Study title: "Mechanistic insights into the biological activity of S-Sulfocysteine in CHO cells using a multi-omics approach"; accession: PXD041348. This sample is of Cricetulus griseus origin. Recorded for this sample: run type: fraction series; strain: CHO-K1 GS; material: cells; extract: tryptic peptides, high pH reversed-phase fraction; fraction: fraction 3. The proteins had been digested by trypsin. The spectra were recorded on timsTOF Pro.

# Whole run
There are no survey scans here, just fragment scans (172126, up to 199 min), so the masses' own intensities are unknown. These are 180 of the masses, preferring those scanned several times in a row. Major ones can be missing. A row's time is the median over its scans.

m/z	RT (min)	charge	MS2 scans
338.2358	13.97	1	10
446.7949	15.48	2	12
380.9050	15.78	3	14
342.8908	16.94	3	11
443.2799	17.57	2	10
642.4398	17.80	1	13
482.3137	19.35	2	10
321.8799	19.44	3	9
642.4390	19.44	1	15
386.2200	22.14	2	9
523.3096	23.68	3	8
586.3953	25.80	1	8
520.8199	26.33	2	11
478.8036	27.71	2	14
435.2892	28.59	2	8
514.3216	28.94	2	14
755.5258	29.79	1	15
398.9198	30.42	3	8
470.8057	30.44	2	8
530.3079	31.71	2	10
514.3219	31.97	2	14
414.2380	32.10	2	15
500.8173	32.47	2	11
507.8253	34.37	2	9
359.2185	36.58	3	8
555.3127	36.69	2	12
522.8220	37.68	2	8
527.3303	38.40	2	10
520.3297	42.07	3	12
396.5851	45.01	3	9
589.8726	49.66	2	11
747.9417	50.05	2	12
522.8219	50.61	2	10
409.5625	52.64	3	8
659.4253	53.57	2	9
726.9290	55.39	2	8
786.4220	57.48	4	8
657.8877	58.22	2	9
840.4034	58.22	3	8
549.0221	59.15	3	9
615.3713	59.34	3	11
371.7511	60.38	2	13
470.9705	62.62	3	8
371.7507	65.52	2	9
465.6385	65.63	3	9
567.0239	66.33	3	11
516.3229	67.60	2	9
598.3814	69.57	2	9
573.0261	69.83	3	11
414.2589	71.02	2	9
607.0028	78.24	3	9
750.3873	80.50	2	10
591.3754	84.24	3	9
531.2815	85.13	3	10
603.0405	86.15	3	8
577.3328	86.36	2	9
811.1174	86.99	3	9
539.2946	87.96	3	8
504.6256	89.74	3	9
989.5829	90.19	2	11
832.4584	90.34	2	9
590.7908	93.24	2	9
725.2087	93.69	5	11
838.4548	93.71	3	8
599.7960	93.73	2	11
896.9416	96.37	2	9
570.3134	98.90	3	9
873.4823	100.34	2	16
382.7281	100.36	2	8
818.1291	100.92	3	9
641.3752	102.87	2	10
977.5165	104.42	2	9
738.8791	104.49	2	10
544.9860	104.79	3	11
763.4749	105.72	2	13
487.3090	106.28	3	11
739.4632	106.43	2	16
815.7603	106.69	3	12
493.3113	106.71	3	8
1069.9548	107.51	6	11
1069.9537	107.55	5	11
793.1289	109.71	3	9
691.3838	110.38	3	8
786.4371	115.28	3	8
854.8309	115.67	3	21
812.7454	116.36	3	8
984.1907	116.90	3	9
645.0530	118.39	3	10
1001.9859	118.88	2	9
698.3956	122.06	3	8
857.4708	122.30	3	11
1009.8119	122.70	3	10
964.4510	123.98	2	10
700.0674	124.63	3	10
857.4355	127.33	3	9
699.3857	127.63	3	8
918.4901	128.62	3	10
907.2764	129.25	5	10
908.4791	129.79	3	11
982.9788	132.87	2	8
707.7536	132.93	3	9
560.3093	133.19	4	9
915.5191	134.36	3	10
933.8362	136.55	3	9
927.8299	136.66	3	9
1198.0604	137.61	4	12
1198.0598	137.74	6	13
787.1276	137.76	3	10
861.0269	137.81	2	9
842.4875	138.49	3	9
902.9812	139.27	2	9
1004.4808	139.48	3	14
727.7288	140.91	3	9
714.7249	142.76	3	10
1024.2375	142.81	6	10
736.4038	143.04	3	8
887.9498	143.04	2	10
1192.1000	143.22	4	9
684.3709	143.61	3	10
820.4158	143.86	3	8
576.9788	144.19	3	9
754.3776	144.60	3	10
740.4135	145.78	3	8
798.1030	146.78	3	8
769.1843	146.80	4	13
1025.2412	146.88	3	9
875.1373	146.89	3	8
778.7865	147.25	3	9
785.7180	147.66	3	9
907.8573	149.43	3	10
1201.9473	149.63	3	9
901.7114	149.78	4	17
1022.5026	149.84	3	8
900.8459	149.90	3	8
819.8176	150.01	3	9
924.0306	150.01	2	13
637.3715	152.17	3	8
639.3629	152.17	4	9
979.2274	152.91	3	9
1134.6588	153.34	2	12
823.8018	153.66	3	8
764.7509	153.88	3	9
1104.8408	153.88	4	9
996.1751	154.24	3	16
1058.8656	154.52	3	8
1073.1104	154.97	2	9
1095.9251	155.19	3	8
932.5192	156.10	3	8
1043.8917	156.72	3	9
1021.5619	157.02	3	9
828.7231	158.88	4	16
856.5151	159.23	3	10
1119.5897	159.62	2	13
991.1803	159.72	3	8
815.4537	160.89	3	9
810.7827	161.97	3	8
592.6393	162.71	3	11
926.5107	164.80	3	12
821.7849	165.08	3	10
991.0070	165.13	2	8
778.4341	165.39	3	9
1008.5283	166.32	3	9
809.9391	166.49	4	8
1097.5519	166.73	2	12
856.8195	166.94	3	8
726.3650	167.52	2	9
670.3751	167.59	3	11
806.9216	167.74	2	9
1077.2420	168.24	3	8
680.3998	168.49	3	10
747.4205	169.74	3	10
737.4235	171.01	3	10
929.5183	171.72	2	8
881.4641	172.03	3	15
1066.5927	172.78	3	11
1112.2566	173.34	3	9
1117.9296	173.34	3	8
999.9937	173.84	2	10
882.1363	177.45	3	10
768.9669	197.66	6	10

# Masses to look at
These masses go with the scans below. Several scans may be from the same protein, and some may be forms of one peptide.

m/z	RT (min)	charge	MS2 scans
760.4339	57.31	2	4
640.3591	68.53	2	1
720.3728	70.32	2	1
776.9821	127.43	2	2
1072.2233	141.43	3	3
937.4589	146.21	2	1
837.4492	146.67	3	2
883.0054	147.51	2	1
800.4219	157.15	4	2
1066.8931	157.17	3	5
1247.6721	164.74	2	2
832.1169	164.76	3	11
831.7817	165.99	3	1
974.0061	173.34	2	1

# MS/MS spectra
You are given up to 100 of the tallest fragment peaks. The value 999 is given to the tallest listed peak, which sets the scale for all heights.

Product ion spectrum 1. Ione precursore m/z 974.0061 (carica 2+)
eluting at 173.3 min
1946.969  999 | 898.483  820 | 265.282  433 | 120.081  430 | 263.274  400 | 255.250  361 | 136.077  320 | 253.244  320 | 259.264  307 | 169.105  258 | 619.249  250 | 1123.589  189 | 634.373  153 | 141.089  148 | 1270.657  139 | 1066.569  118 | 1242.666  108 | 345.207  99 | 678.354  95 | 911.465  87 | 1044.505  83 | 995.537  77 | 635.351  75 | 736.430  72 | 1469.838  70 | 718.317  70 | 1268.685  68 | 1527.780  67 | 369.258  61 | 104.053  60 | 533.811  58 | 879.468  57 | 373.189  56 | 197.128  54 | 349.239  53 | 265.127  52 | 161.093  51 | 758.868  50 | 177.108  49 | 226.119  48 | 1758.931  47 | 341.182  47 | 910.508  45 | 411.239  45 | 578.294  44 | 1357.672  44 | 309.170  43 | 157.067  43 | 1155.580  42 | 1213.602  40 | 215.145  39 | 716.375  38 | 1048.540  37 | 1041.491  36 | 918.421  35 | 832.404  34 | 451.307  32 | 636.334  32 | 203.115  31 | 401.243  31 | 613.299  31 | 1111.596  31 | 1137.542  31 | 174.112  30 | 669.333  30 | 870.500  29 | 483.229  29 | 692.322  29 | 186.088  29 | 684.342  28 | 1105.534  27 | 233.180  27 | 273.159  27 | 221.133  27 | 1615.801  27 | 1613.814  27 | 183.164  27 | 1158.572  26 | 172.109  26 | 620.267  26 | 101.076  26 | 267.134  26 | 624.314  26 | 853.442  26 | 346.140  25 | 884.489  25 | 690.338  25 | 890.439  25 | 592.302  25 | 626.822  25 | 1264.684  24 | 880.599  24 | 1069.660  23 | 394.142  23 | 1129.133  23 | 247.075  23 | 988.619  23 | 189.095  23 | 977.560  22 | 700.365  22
Ranking:
#1 (tmtpro)-TDITYPAGFMDVISI, almost certain, 98%
Protein: Small ribosomal subunit protein eS4 (RPS4, P47961)
What each peak is:
634.373: b3
898.483: b5
995.537: b6
1066.569: b7
1123.589: b8
1270.657: b9
1615.801: b12
1242.666: a9
226.119: int. PAG
346.140: int. MDV
373.189: int. PAGF
394.142: int. FMD
619.249: int. PAGFMD
104.053: Imm-M
120.081: Imm-F
136.077: Imm-Y

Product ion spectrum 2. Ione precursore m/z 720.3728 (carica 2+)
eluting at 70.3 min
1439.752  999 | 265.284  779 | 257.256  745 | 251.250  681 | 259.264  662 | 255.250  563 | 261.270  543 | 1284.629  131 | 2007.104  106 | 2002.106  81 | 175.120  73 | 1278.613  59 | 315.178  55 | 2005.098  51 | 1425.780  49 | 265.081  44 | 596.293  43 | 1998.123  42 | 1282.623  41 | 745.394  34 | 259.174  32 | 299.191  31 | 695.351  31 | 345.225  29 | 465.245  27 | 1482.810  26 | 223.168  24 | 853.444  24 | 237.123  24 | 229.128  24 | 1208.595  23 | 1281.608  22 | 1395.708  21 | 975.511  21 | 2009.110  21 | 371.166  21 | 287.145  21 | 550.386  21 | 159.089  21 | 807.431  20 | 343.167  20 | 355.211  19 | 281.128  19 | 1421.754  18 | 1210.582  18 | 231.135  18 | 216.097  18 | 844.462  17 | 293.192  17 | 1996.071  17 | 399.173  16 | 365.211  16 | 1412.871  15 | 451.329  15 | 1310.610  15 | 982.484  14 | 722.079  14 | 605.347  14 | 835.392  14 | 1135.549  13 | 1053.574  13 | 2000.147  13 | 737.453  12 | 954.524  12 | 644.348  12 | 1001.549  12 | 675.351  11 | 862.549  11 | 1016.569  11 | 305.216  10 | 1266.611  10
Ranking:
#1 (tmtpro)-C(cam)MVTGGANLGR, highly likely, 85%
Protein: Small ribosomal subunit protein eS4 (RPS4, P47961)
What each peak is:
175.120: y1
345.225: y3
644.348: y7
745.394: y8
844.462: y9
975.511: y10
465.245: b1
596.293: b2
695.351: b3
1208.595: b9
1439.752: precursor
305.216: tag ion

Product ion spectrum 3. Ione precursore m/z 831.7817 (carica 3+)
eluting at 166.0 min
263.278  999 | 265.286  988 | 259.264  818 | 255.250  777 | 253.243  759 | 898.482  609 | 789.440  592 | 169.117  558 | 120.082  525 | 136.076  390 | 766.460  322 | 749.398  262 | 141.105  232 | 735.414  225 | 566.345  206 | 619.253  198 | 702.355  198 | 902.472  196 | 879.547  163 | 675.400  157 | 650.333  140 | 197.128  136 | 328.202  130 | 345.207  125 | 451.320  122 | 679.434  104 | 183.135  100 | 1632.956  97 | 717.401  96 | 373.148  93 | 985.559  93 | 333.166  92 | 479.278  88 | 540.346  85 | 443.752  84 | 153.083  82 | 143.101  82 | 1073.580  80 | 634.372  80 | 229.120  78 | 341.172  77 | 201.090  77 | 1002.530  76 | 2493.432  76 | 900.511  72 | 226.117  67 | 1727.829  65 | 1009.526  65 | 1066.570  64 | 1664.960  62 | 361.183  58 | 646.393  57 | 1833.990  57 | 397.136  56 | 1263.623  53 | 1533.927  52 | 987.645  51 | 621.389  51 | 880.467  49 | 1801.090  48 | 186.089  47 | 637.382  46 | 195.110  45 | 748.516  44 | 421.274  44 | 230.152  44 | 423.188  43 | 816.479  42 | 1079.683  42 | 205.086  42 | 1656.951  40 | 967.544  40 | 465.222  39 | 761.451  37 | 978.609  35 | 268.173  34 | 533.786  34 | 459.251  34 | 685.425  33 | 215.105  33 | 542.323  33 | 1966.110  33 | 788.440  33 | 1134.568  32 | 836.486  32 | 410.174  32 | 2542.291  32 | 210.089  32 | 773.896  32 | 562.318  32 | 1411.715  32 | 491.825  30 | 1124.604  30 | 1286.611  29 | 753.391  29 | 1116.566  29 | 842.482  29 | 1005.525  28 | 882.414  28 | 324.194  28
Ranking:
#1 (tmtpro)-TDITYPAGFMNVISIDK(tmtpro), highly likely, 90%
Protein: a variant or close relative of Small ribosomal subunit protein eS4 (RPS4, P47961)
What each peak is:
451.320: y1
566.345: y2
679.434: y3
766.460: y4
879.547: y5
978.609: y6
634.372: b3
735.414: b4
898.482: b5
1066.570: b7
789.440: y12-H2O^2+
717.401: b4-H2O
880.467: b5-H2O
226.117: int. PAG
120.082: Imm-F
136.076: Imm-Y

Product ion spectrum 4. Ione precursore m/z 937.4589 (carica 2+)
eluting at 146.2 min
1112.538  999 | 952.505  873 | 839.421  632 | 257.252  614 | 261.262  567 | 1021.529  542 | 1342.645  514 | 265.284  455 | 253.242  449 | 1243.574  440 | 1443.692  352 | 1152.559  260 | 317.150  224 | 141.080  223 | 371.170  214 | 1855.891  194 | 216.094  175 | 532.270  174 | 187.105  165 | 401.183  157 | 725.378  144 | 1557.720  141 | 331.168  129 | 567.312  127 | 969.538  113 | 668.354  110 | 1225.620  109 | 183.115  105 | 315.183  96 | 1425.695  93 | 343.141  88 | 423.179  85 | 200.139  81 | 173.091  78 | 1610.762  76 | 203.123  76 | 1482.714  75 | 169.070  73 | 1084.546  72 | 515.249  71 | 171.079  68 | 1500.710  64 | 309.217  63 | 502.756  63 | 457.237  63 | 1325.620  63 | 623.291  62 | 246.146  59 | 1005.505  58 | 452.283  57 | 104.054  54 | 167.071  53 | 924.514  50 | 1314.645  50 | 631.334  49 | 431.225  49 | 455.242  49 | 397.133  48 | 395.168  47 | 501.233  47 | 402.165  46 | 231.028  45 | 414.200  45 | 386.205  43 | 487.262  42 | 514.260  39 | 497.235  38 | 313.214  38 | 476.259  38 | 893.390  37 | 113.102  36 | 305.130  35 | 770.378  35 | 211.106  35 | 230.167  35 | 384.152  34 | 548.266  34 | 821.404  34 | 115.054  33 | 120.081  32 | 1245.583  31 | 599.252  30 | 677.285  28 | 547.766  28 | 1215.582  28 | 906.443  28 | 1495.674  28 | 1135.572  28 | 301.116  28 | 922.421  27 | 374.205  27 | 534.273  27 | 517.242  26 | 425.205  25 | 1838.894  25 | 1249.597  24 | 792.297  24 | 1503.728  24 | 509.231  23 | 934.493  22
Ranking:
#1 (tmtpro)-FDTGNLC(cam)MVTGGANL, almost certain, 99%
Protein: Small ribosomal subunit protein eS4 (RPS4, P47961)
What each peak is:
246.146: y2
374.205: y4
431.225: y5
532.270: y6
631.334: y7
922.421: y9
452.283: b1
567.312: b2
668.354: b3
725.378: b4
839.421: b5
952.505: b6
1112.538: b7
1243.574: b8
1342.645: b9
1443.692: b10
1500.710: b11
1557.720: b12
414.200: y5-NH3
514.260: y6-H2O
515.249: y6-NH3
821.404: b5-H2O
934.493: b6-H2O
1325.620: b9-NH3
1425.695: b10-H2O
1482.714: b11-H2O
1610.762: b13-H2O
924.514: a6
1084.546: a7
1215.582: a8
1314.645: a9
386.205: int. TGNL
104.054: Imm-M
120.081: Imm-F

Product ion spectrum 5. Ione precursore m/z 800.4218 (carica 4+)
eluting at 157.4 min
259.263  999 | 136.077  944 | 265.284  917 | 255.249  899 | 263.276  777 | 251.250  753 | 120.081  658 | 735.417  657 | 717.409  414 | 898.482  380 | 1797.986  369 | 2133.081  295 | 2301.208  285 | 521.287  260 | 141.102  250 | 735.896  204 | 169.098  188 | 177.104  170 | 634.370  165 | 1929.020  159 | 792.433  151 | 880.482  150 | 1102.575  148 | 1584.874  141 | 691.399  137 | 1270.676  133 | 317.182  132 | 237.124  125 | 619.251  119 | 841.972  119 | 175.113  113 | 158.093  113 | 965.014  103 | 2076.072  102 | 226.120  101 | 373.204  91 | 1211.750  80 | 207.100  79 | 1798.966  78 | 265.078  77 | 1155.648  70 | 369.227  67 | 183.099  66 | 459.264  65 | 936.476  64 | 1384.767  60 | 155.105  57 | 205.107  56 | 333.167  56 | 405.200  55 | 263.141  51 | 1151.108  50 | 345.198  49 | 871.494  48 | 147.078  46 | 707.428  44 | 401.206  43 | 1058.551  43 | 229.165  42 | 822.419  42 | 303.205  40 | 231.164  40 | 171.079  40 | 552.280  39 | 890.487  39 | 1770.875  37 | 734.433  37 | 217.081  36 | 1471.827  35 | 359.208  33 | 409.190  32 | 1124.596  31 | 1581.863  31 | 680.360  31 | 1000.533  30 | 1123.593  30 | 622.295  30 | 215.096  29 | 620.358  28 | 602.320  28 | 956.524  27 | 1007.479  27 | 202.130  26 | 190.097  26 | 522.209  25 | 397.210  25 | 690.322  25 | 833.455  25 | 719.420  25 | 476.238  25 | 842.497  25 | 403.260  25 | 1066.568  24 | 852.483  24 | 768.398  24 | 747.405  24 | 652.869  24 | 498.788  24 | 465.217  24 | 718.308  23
Compared with scan 1, the neutral mass is about 1251.66 Da heavier. Recurring here: that scan's b3, b5, b7, b8 and b9.
Ranking:
#1 (tmtpro)-TDITYPAGFMDVISIDK(tmtpro)TGENFR, almost certain, 99%
Protein: Small ribosomal subunit protein eS4 (RPS4, P47961)
What each peak is:
622.295: y5
1155.648: y7
735.896: y10^2+
792.433: y11^2+
841.972: y12^2+
1797.986: y13
965.014: y14^2+
2076.072: y15
2133.081: y16
1102.575: y17^2+
2301.208: y18
1151.108: y18^2+
521.287: b2
634.370: b3
735.417: b4
898.482: b5
1066.568: b7
1123.593: b8
1270.676: b9
1929.020: b15
158.093: y1-NH3
833.455: y12-NH3^2+
890.487: y13-H2O^2+
1058.551: y16-NH3^2+
717.409: b4-H2O
880.482: b5-H2O
707.428: a4
141.102: int. PA-CO
169.098: int. PA
226.120: int. PAG
619.251: int. PAGFMD
120.081: Imm-F
136.077: Imm-Y
1124.596: b8 isotope

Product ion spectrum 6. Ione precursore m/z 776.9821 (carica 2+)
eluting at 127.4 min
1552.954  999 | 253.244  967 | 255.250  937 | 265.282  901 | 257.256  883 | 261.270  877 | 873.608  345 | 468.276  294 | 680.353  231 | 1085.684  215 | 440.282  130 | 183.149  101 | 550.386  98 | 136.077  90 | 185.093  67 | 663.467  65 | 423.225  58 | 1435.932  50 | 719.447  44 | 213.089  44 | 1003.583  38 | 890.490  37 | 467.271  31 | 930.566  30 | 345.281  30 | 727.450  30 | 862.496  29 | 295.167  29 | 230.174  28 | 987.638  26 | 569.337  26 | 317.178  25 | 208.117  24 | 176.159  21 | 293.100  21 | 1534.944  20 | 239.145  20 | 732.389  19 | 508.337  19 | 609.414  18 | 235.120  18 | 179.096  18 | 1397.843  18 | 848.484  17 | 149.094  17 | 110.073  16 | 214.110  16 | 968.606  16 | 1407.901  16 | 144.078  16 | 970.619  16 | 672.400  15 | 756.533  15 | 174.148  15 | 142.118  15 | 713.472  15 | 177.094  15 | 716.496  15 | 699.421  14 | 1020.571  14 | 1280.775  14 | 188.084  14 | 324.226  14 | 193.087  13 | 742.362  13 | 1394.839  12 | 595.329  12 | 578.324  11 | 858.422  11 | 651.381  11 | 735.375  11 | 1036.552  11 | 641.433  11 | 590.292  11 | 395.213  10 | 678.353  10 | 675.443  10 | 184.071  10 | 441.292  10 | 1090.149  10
Ranking:
#1 (tmtpro)-YPDPLIK(tmtpro)V, highly likely, 85%
Protein: Small ribosomal subunit protein eS4 (RPS4, P47961)
What each peak is:
550.386: y2
663.467: y3
873.608: y5
1085.684: y7
468.276: b1
680.353: b3
890.490: b5
1003.583: b6
970.619: y6-H2O
440.282: a1
862.496: a5
1552.954: precursor
136.077: Imm-Y

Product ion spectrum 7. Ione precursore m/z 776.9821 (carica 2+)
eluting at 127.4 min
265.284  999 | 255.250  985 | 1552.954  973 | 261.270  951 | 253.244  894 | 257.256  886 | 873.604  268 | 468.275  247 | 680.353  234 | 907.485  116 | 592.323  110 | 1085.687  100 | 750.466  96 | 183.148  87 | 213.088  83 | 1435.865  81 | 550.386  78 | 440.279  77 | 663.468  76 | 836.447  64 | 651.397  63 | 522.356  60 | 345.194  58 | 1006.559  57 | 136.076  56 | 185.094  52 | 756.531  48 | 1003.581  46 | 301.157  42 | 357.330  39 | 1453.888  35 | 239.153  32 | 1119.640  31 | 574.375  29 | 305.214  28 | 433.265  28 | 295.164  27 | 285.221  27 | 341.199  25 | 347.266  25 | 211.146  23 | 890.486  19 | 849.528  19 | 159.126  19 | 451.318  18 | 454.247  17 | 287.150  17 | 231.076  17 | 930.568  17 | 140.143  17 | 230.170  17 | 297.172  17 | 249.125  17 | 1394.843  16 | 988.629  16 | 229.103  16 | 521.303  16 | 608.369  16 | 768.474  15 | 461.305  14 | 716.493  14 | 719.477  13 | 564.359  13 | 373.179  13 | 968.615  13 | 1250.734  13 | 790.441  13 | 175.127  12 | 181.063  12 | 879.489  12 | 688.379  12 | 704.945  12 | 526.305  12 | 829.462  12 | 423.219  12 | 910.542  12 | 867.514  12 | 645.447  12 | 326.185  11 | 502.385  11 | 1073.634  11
Same precursor as scan 6 and at about the same time. The peaks in common include that scan's b1, b3, b5, b6, y2, y3, y5 and y7.
Ranking:
#1 (tmtpro)-YPDPLIK(tmtpro)V, more likely than not, 75%
Protein: Small ribosomal subunit protein eS4 (RPS4, P47961), if the peptide is right
What each peak is:
550.386: y2
663.468: y3
873.604: y5
988.629: y6
1085.687: y7
468.275: b1
680.353: b3
890.486: b5
1003.581: b6
1435.865: b7
440.279: a1
1552.954: precursor
136.076: Imm-Y
305.214: tag ion

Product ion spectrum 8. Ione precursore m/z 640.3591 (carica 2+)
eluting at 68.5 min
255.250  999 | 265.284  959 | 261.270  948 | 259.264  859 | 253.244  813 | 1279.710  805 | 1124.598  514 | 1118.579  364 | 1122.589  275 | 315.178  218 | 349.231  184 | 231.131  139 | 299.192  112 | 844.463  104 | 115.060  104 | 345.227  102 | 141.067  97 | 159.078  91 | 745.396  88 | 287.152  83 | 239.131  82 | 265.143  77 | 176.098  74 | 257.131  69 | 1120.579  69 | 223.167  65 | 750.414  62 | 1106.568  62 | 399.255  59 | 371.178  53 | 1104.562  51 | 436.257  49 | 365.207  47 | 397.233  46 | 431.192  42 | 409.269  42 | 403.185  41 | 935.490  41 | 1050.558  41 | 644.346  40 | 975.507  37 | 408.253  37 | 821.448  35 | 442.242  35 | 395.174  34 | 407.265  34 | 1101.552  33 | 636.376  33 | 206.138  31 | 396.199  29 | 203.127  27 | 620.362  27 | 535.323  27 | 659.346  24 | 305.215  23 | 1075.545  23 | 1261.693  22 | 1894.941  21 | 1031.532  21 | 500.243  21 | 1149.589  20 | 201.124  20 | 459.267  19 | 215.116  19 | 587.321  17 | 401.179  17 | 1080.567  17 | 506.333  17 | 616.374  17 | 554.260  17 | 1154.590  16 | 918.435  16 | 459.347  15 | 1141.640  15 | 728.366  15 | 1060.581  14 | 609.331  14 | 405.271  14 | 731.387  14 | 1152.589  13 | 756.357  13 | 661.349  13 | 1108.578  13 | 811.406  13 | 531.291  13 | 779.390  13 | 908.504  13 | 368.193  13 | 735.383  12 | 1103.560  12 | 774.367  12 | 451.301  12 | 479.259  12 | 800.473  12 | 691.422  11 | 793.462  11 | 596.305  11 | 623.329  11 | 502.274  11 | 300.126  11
Relative to scan 2, the neutral mass is about 160.03 Da lighter. The peaks in common include scan 2's y3, y7, y8 and y9. Shifted by that mass: scan 2's b2 to 436.257 (b1 here), b3 to 535.323 (b2 here).
Ranking:
#1 (tmtpro)-MVTGGANLGR, highly likely, 90%
Protein: Small ribosomal subunit protein eS4 (RPS4, P47961)
What each peak is:
345.227: y3
459.267: y4
587.321: y6
644.346: y7
745.396: y8
844.463: y9
436.257: b1
535.323: b2
636.376: b3
750.414: b5
821.448: b6
935.490: b7
215.116: y2-NH3
442.242: y4-NH3
728.366: y8-NH3
408.253: a1
1279.710: precursor
305.215: tag ion

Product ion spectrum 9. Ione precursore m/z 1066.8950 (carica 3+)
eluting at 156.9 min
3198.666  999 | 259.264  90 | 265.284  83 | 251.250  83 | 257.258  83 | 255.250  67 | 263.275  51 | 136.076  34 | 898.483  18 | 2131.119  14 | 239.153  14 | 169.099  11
Ranking:
#1 (tmtpro)-TDITYPAGFMDVISIDK(tmtpro)TGENFR, about even, 60%
Protein: Small ribosomal subunit protein eS4 (RPS4, P47961), if the peptide is right
What each peak is:
898.483: b5
3198.666: precursor
136.076: Imm-Y

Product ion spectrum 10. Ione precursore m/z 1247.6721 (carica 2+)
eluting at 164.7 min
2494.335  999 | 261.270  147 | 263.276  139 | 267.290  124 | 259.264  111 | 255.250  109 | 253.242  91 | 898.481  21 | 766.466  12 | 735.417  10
Ranking:
#1 (tmtpro)-TDITYPAGFMDVISIDK(tmtpro), about even, 60%
Protein: Small ribosomal subunit protein eS4 (RPS4, P47961), if the peptide is right
What each peak is:
766.466: y4
735.417: b4
898.481: b5
2494.335: precursor

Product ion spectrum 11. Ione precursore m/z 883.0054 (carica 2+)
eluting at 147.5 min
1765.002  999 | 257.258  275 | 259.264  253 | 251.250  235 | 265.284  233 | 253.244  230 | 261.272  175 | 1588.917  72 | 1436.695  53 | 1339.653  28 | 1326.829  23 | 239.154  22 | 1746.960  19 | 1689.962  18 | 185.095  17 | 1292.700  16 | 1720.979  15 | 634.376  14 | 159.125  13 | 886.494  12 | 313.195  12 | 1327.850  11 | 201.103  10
Ranking:
#1 (tmtpro)-ITDFIK(tmtpro)FDTG, more likely than not, 80%
Protein: Small ribosomal subunit protein eS4 (RPS4, P47961), if the peptide is right
What each peak is:
634.376: b3
1326.829: b6
1588.917: b8
1689.962: b9
1765.002: precursor

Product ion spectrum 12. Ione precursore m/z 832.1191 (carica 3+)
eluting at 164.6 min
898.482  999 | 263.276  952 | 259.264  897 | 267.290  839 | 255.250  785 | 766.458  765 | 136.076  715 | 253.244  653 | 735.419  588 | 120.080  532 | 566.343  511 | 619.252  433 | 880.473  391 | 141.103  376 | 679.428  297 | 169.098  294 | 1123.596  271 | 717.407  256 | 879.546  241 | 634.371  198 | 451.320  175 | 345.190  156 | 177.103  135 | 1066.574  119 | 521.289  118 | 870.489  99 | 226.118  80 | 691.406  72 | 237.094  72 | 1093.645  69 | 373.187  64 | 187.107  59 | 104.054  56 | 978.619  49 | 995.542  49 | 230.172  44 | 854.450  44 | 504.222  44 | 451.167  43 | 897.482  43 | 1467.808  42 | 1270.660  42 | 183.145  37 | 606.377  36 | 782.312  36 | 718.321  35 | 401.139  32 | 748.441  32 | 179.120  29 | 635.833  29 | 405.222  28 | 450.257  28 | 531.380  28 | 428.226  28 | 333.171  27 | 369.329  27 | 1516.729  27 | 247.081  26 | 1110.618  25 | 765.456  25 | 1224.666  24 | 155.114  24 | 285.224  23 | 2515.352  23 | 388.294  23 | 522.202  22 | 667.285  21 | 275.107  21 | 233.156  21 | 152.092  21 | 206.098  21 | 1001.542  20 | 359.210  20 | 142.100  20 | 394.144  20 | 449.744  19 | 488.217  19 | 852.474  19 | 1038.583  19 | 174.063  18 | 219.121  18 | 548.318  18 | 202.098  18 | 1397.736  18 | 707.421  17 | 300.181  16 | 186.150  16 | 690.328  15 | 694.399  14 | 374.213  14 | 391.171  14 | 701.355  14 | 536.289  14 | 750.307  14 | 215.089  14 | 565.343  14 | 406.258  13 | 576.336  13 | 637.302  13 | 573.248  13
Compared with scan 1, this peptide measures about 547.34 Da heavier. The peaks in common include that scan's b3, b5, b6, b7, b8 and b9.
Ranking:
#1 (tmtpro)-TDITYPAGFMDVISIDK(tmtpro), almost certain, 99%
Protein: Small ribosomal subunit protein eS4 (RPS4, P47961)
What each peak is:
451.320: y1
566.343: y2
679.428: y3
766.458: y4
879.546: y5
978.619: y6
1093.645: y7
1224.666: y8
880.473: y13^2+
406.258: b1
521.289: b2
634.371: b3
735.419: b4
898.482: b5
995.542: b6
1066.574: b7
1123.596: b8
1270.660: b9
1516.729: b11
717.407: b4-H2O
606.377: a3
707.421: a4
870.489: a5
1038.583: a7
141.103: int. PA-CO
169.098: int. PA
226.118: int. PAG
373.187: int. PAGF
394.144: int. FMD
451.167: int. GFMD
619.252: int. PAGFMD
104.054: Imm-M
120.080: Imm-F
136.076: Imm-Y

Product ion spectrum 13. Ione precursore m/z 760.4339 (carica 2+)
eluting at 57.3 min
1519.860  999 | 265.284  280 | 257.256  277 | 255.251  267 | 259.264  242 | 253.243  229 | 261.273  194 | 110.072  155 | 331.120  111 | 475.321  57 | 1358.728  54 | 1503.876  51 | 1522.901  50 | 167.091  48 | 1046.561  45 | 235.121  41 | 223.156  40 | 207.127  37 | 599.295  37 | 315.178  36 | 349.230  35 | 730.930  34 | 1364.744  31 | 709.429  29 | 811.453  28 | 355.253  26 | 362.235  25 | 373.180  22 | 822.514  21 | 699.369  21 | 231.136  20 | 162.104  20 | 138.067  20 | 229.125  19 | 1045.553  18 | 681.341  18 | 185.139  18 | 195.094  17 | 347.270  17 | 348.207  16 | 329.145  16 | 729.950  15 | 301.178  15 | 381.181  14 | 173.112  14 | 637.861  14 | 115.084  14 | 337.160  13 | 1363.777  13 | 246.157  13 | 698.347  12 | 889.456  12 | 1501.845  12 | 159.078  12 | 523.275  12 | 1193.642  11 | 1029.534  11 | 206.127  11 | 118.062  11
Ranking:
#1 (tmtpro)-GIPHLVTHDAR, highly likely, 90%
Protein: Small ribosomal subunit protein eS4 (RPS4, P47961)
What each peak is:
246.157: y2
599.295: y5
698.347: y6
811.453: y7
1045.553: y9
523.275: y9^2+
362.235: b1
475.321: b2
709.429: b4
822.514: b5
637.861: b9^2+
229.125: y2-NH3
681.341: y6-NH3
1519.860: precursor
110.072: Imm-H

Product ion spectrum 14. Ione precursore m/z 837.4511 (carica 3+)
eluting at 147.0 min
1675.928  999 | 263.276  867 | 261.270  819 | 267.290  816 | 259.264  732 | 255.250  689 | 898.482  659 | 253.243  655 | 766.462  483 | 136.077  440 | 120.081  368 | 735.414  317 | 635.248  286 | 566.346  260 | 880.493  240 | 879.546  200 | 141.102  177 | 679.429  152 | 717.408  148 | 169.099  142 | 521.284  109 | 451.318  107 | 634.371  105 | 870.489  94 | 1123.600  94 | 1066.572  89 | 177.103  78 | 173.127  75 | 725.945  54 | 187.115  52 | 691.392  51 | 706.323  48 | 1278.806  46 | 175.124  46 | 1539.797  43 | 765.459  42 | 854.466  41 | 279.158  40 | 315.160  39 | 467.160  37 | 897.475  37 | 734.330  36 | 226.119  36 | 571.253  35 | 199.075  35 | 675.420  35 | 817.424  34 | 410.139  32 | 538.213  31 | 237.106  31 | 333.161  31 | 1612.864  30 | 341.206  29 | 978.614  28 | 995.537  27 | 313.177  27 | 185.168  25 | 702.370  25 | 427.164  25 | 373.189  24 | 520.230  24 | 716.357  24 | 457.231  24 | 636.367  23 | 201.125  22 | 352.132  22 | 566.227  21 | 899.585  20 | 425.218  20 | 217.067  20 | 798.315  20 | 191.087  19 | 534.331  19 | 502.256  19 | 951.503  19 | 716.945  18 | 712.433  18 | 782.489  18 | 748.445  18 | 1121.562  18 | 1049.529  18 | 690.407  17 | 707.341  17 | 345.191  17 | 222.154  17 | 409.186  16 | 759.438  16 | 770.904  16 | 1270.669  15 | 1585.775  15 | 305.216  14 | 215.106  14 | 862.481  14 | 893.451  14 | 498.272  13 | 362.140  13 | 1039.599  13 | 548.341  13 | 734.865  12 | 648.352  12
Against scan 12, this peptide measures about 16.00 Da heavier. Shared peaks include that scan's b8, b9, y1, y2, y3, y4, y5 and y6.
Ranking:
#1 (tmtpro)-TDITYPAGFM(ox)DVISIDK(tmtpro), almost certain, 99%
Protein: Small ribosomal subunit protein eS4 (RPS4, P47961)
What each peak is:
451.318: y1
566.346: y2
679.429: y3
766.462: y4
879.546: y5
978.614: y6
1612.864: y12
521.284: b2
634.371: b3
735.414: b4
898.482: b5
995.537: b6
1066.572: b7
1123.600: b8
1270.669: b9
548.341: y2-H2O
748.445: y4-H2O
717.408: b4-H2O
870.489: a5
226.119: int. PAG
352.132: int. GFM(ox)
362.140: int. M(ox)DV
373.189: int. PAGF
410.139: int. FM(ox)D
467.160: int. GFM(ox)D
635.248: int. PAGFM(ox)D
120.081: Imm-F
136.077: Imm-Y
305.216: tag ion

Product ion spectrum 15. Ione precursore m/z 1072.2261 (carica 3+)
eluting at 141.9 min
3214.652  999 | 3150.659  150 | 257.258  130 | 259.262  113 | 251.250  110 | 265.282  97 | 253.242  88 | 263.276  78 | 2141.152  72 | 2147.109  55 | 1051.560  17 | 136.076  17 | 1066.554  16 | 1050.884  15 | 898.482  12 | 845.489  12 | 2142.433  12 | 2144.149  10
Ranking:
#1 (tmtpro)-TDITYPAGFM(ox)DVISIDK(tmtpro)TGENFR, about even, 60%
Protein: Small ribosomal subunit protein eS4 (RPS4, P47961), if the peptide is right
What each peak is:
898.482: b5
1066.554: b7
3214.652: precursor
136.076: Imm-Y

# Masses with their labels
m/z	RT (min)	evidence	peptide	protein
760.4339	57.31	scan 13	(tmtpro)-GIPHLVTHDAR	RPS4
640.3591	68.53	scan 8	(tmtpro)-MVTGGANLGR	RPS4
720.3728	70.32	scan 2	(tmtpro)-C(cam)MVTGGANLGR	RPS4
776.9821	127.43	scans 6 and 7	(tmtpro)-YPDPLIK(tmtpro)V	RPS4
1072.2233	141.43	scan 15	(tmtpro)-TDITYPAGFM(ox)DVISIDK(tmtpro)TGENFR (uncertain)	RPS4, if the peptide is right
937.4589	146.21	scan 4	(tmtpro)-FDTGNLC(cam)MVTGGANL	RPS4
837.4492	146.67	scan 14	(tmtpro)-TDITYPAGFM(ox)DVISIDK(tmtpro)	RPS4
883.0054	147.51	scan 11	(tmtpro)-ITDFIK(tmtpro)FDTG (uncertain)	RPS4, if the peptide is right
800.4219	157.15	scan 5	(tmtpro)-TDITYPAGFMDVISIDK(tmtpro)TGENFR	RPS4
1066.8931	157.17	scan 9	(tmtpro)-TDITYPAGFMDVISIDK(tmtpro)TGENFR (uncertain)	RPS4, if the peptide is right
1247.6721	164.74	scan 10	(tmtpro)-TDITYPAGFMDVISIDK(tmtpro) (uncertain)	RPS4, if the peptide is right
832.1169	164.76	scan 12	(tmtpro)-TDITYPAGFMDVISIDK(tmtpro)	RPS4
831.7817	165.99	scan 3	(tmtpro)-TDITYPAGFMNVISIDK(tmtpro)	a variant or close relative of RPS4
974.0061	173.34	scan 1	(tmtpro)-TDITYPAGFMDVISI	RPS4

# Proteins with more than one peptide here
- Scans 1, 2, 3, 4, 5, 6, 8, 12, 13 and 14: 9 peptides of Small ribosomal subunit protein eS4 (RPS4, P47961) or of its close relatives. Scans 7, 9, 10, 11 and 15 may belong here too.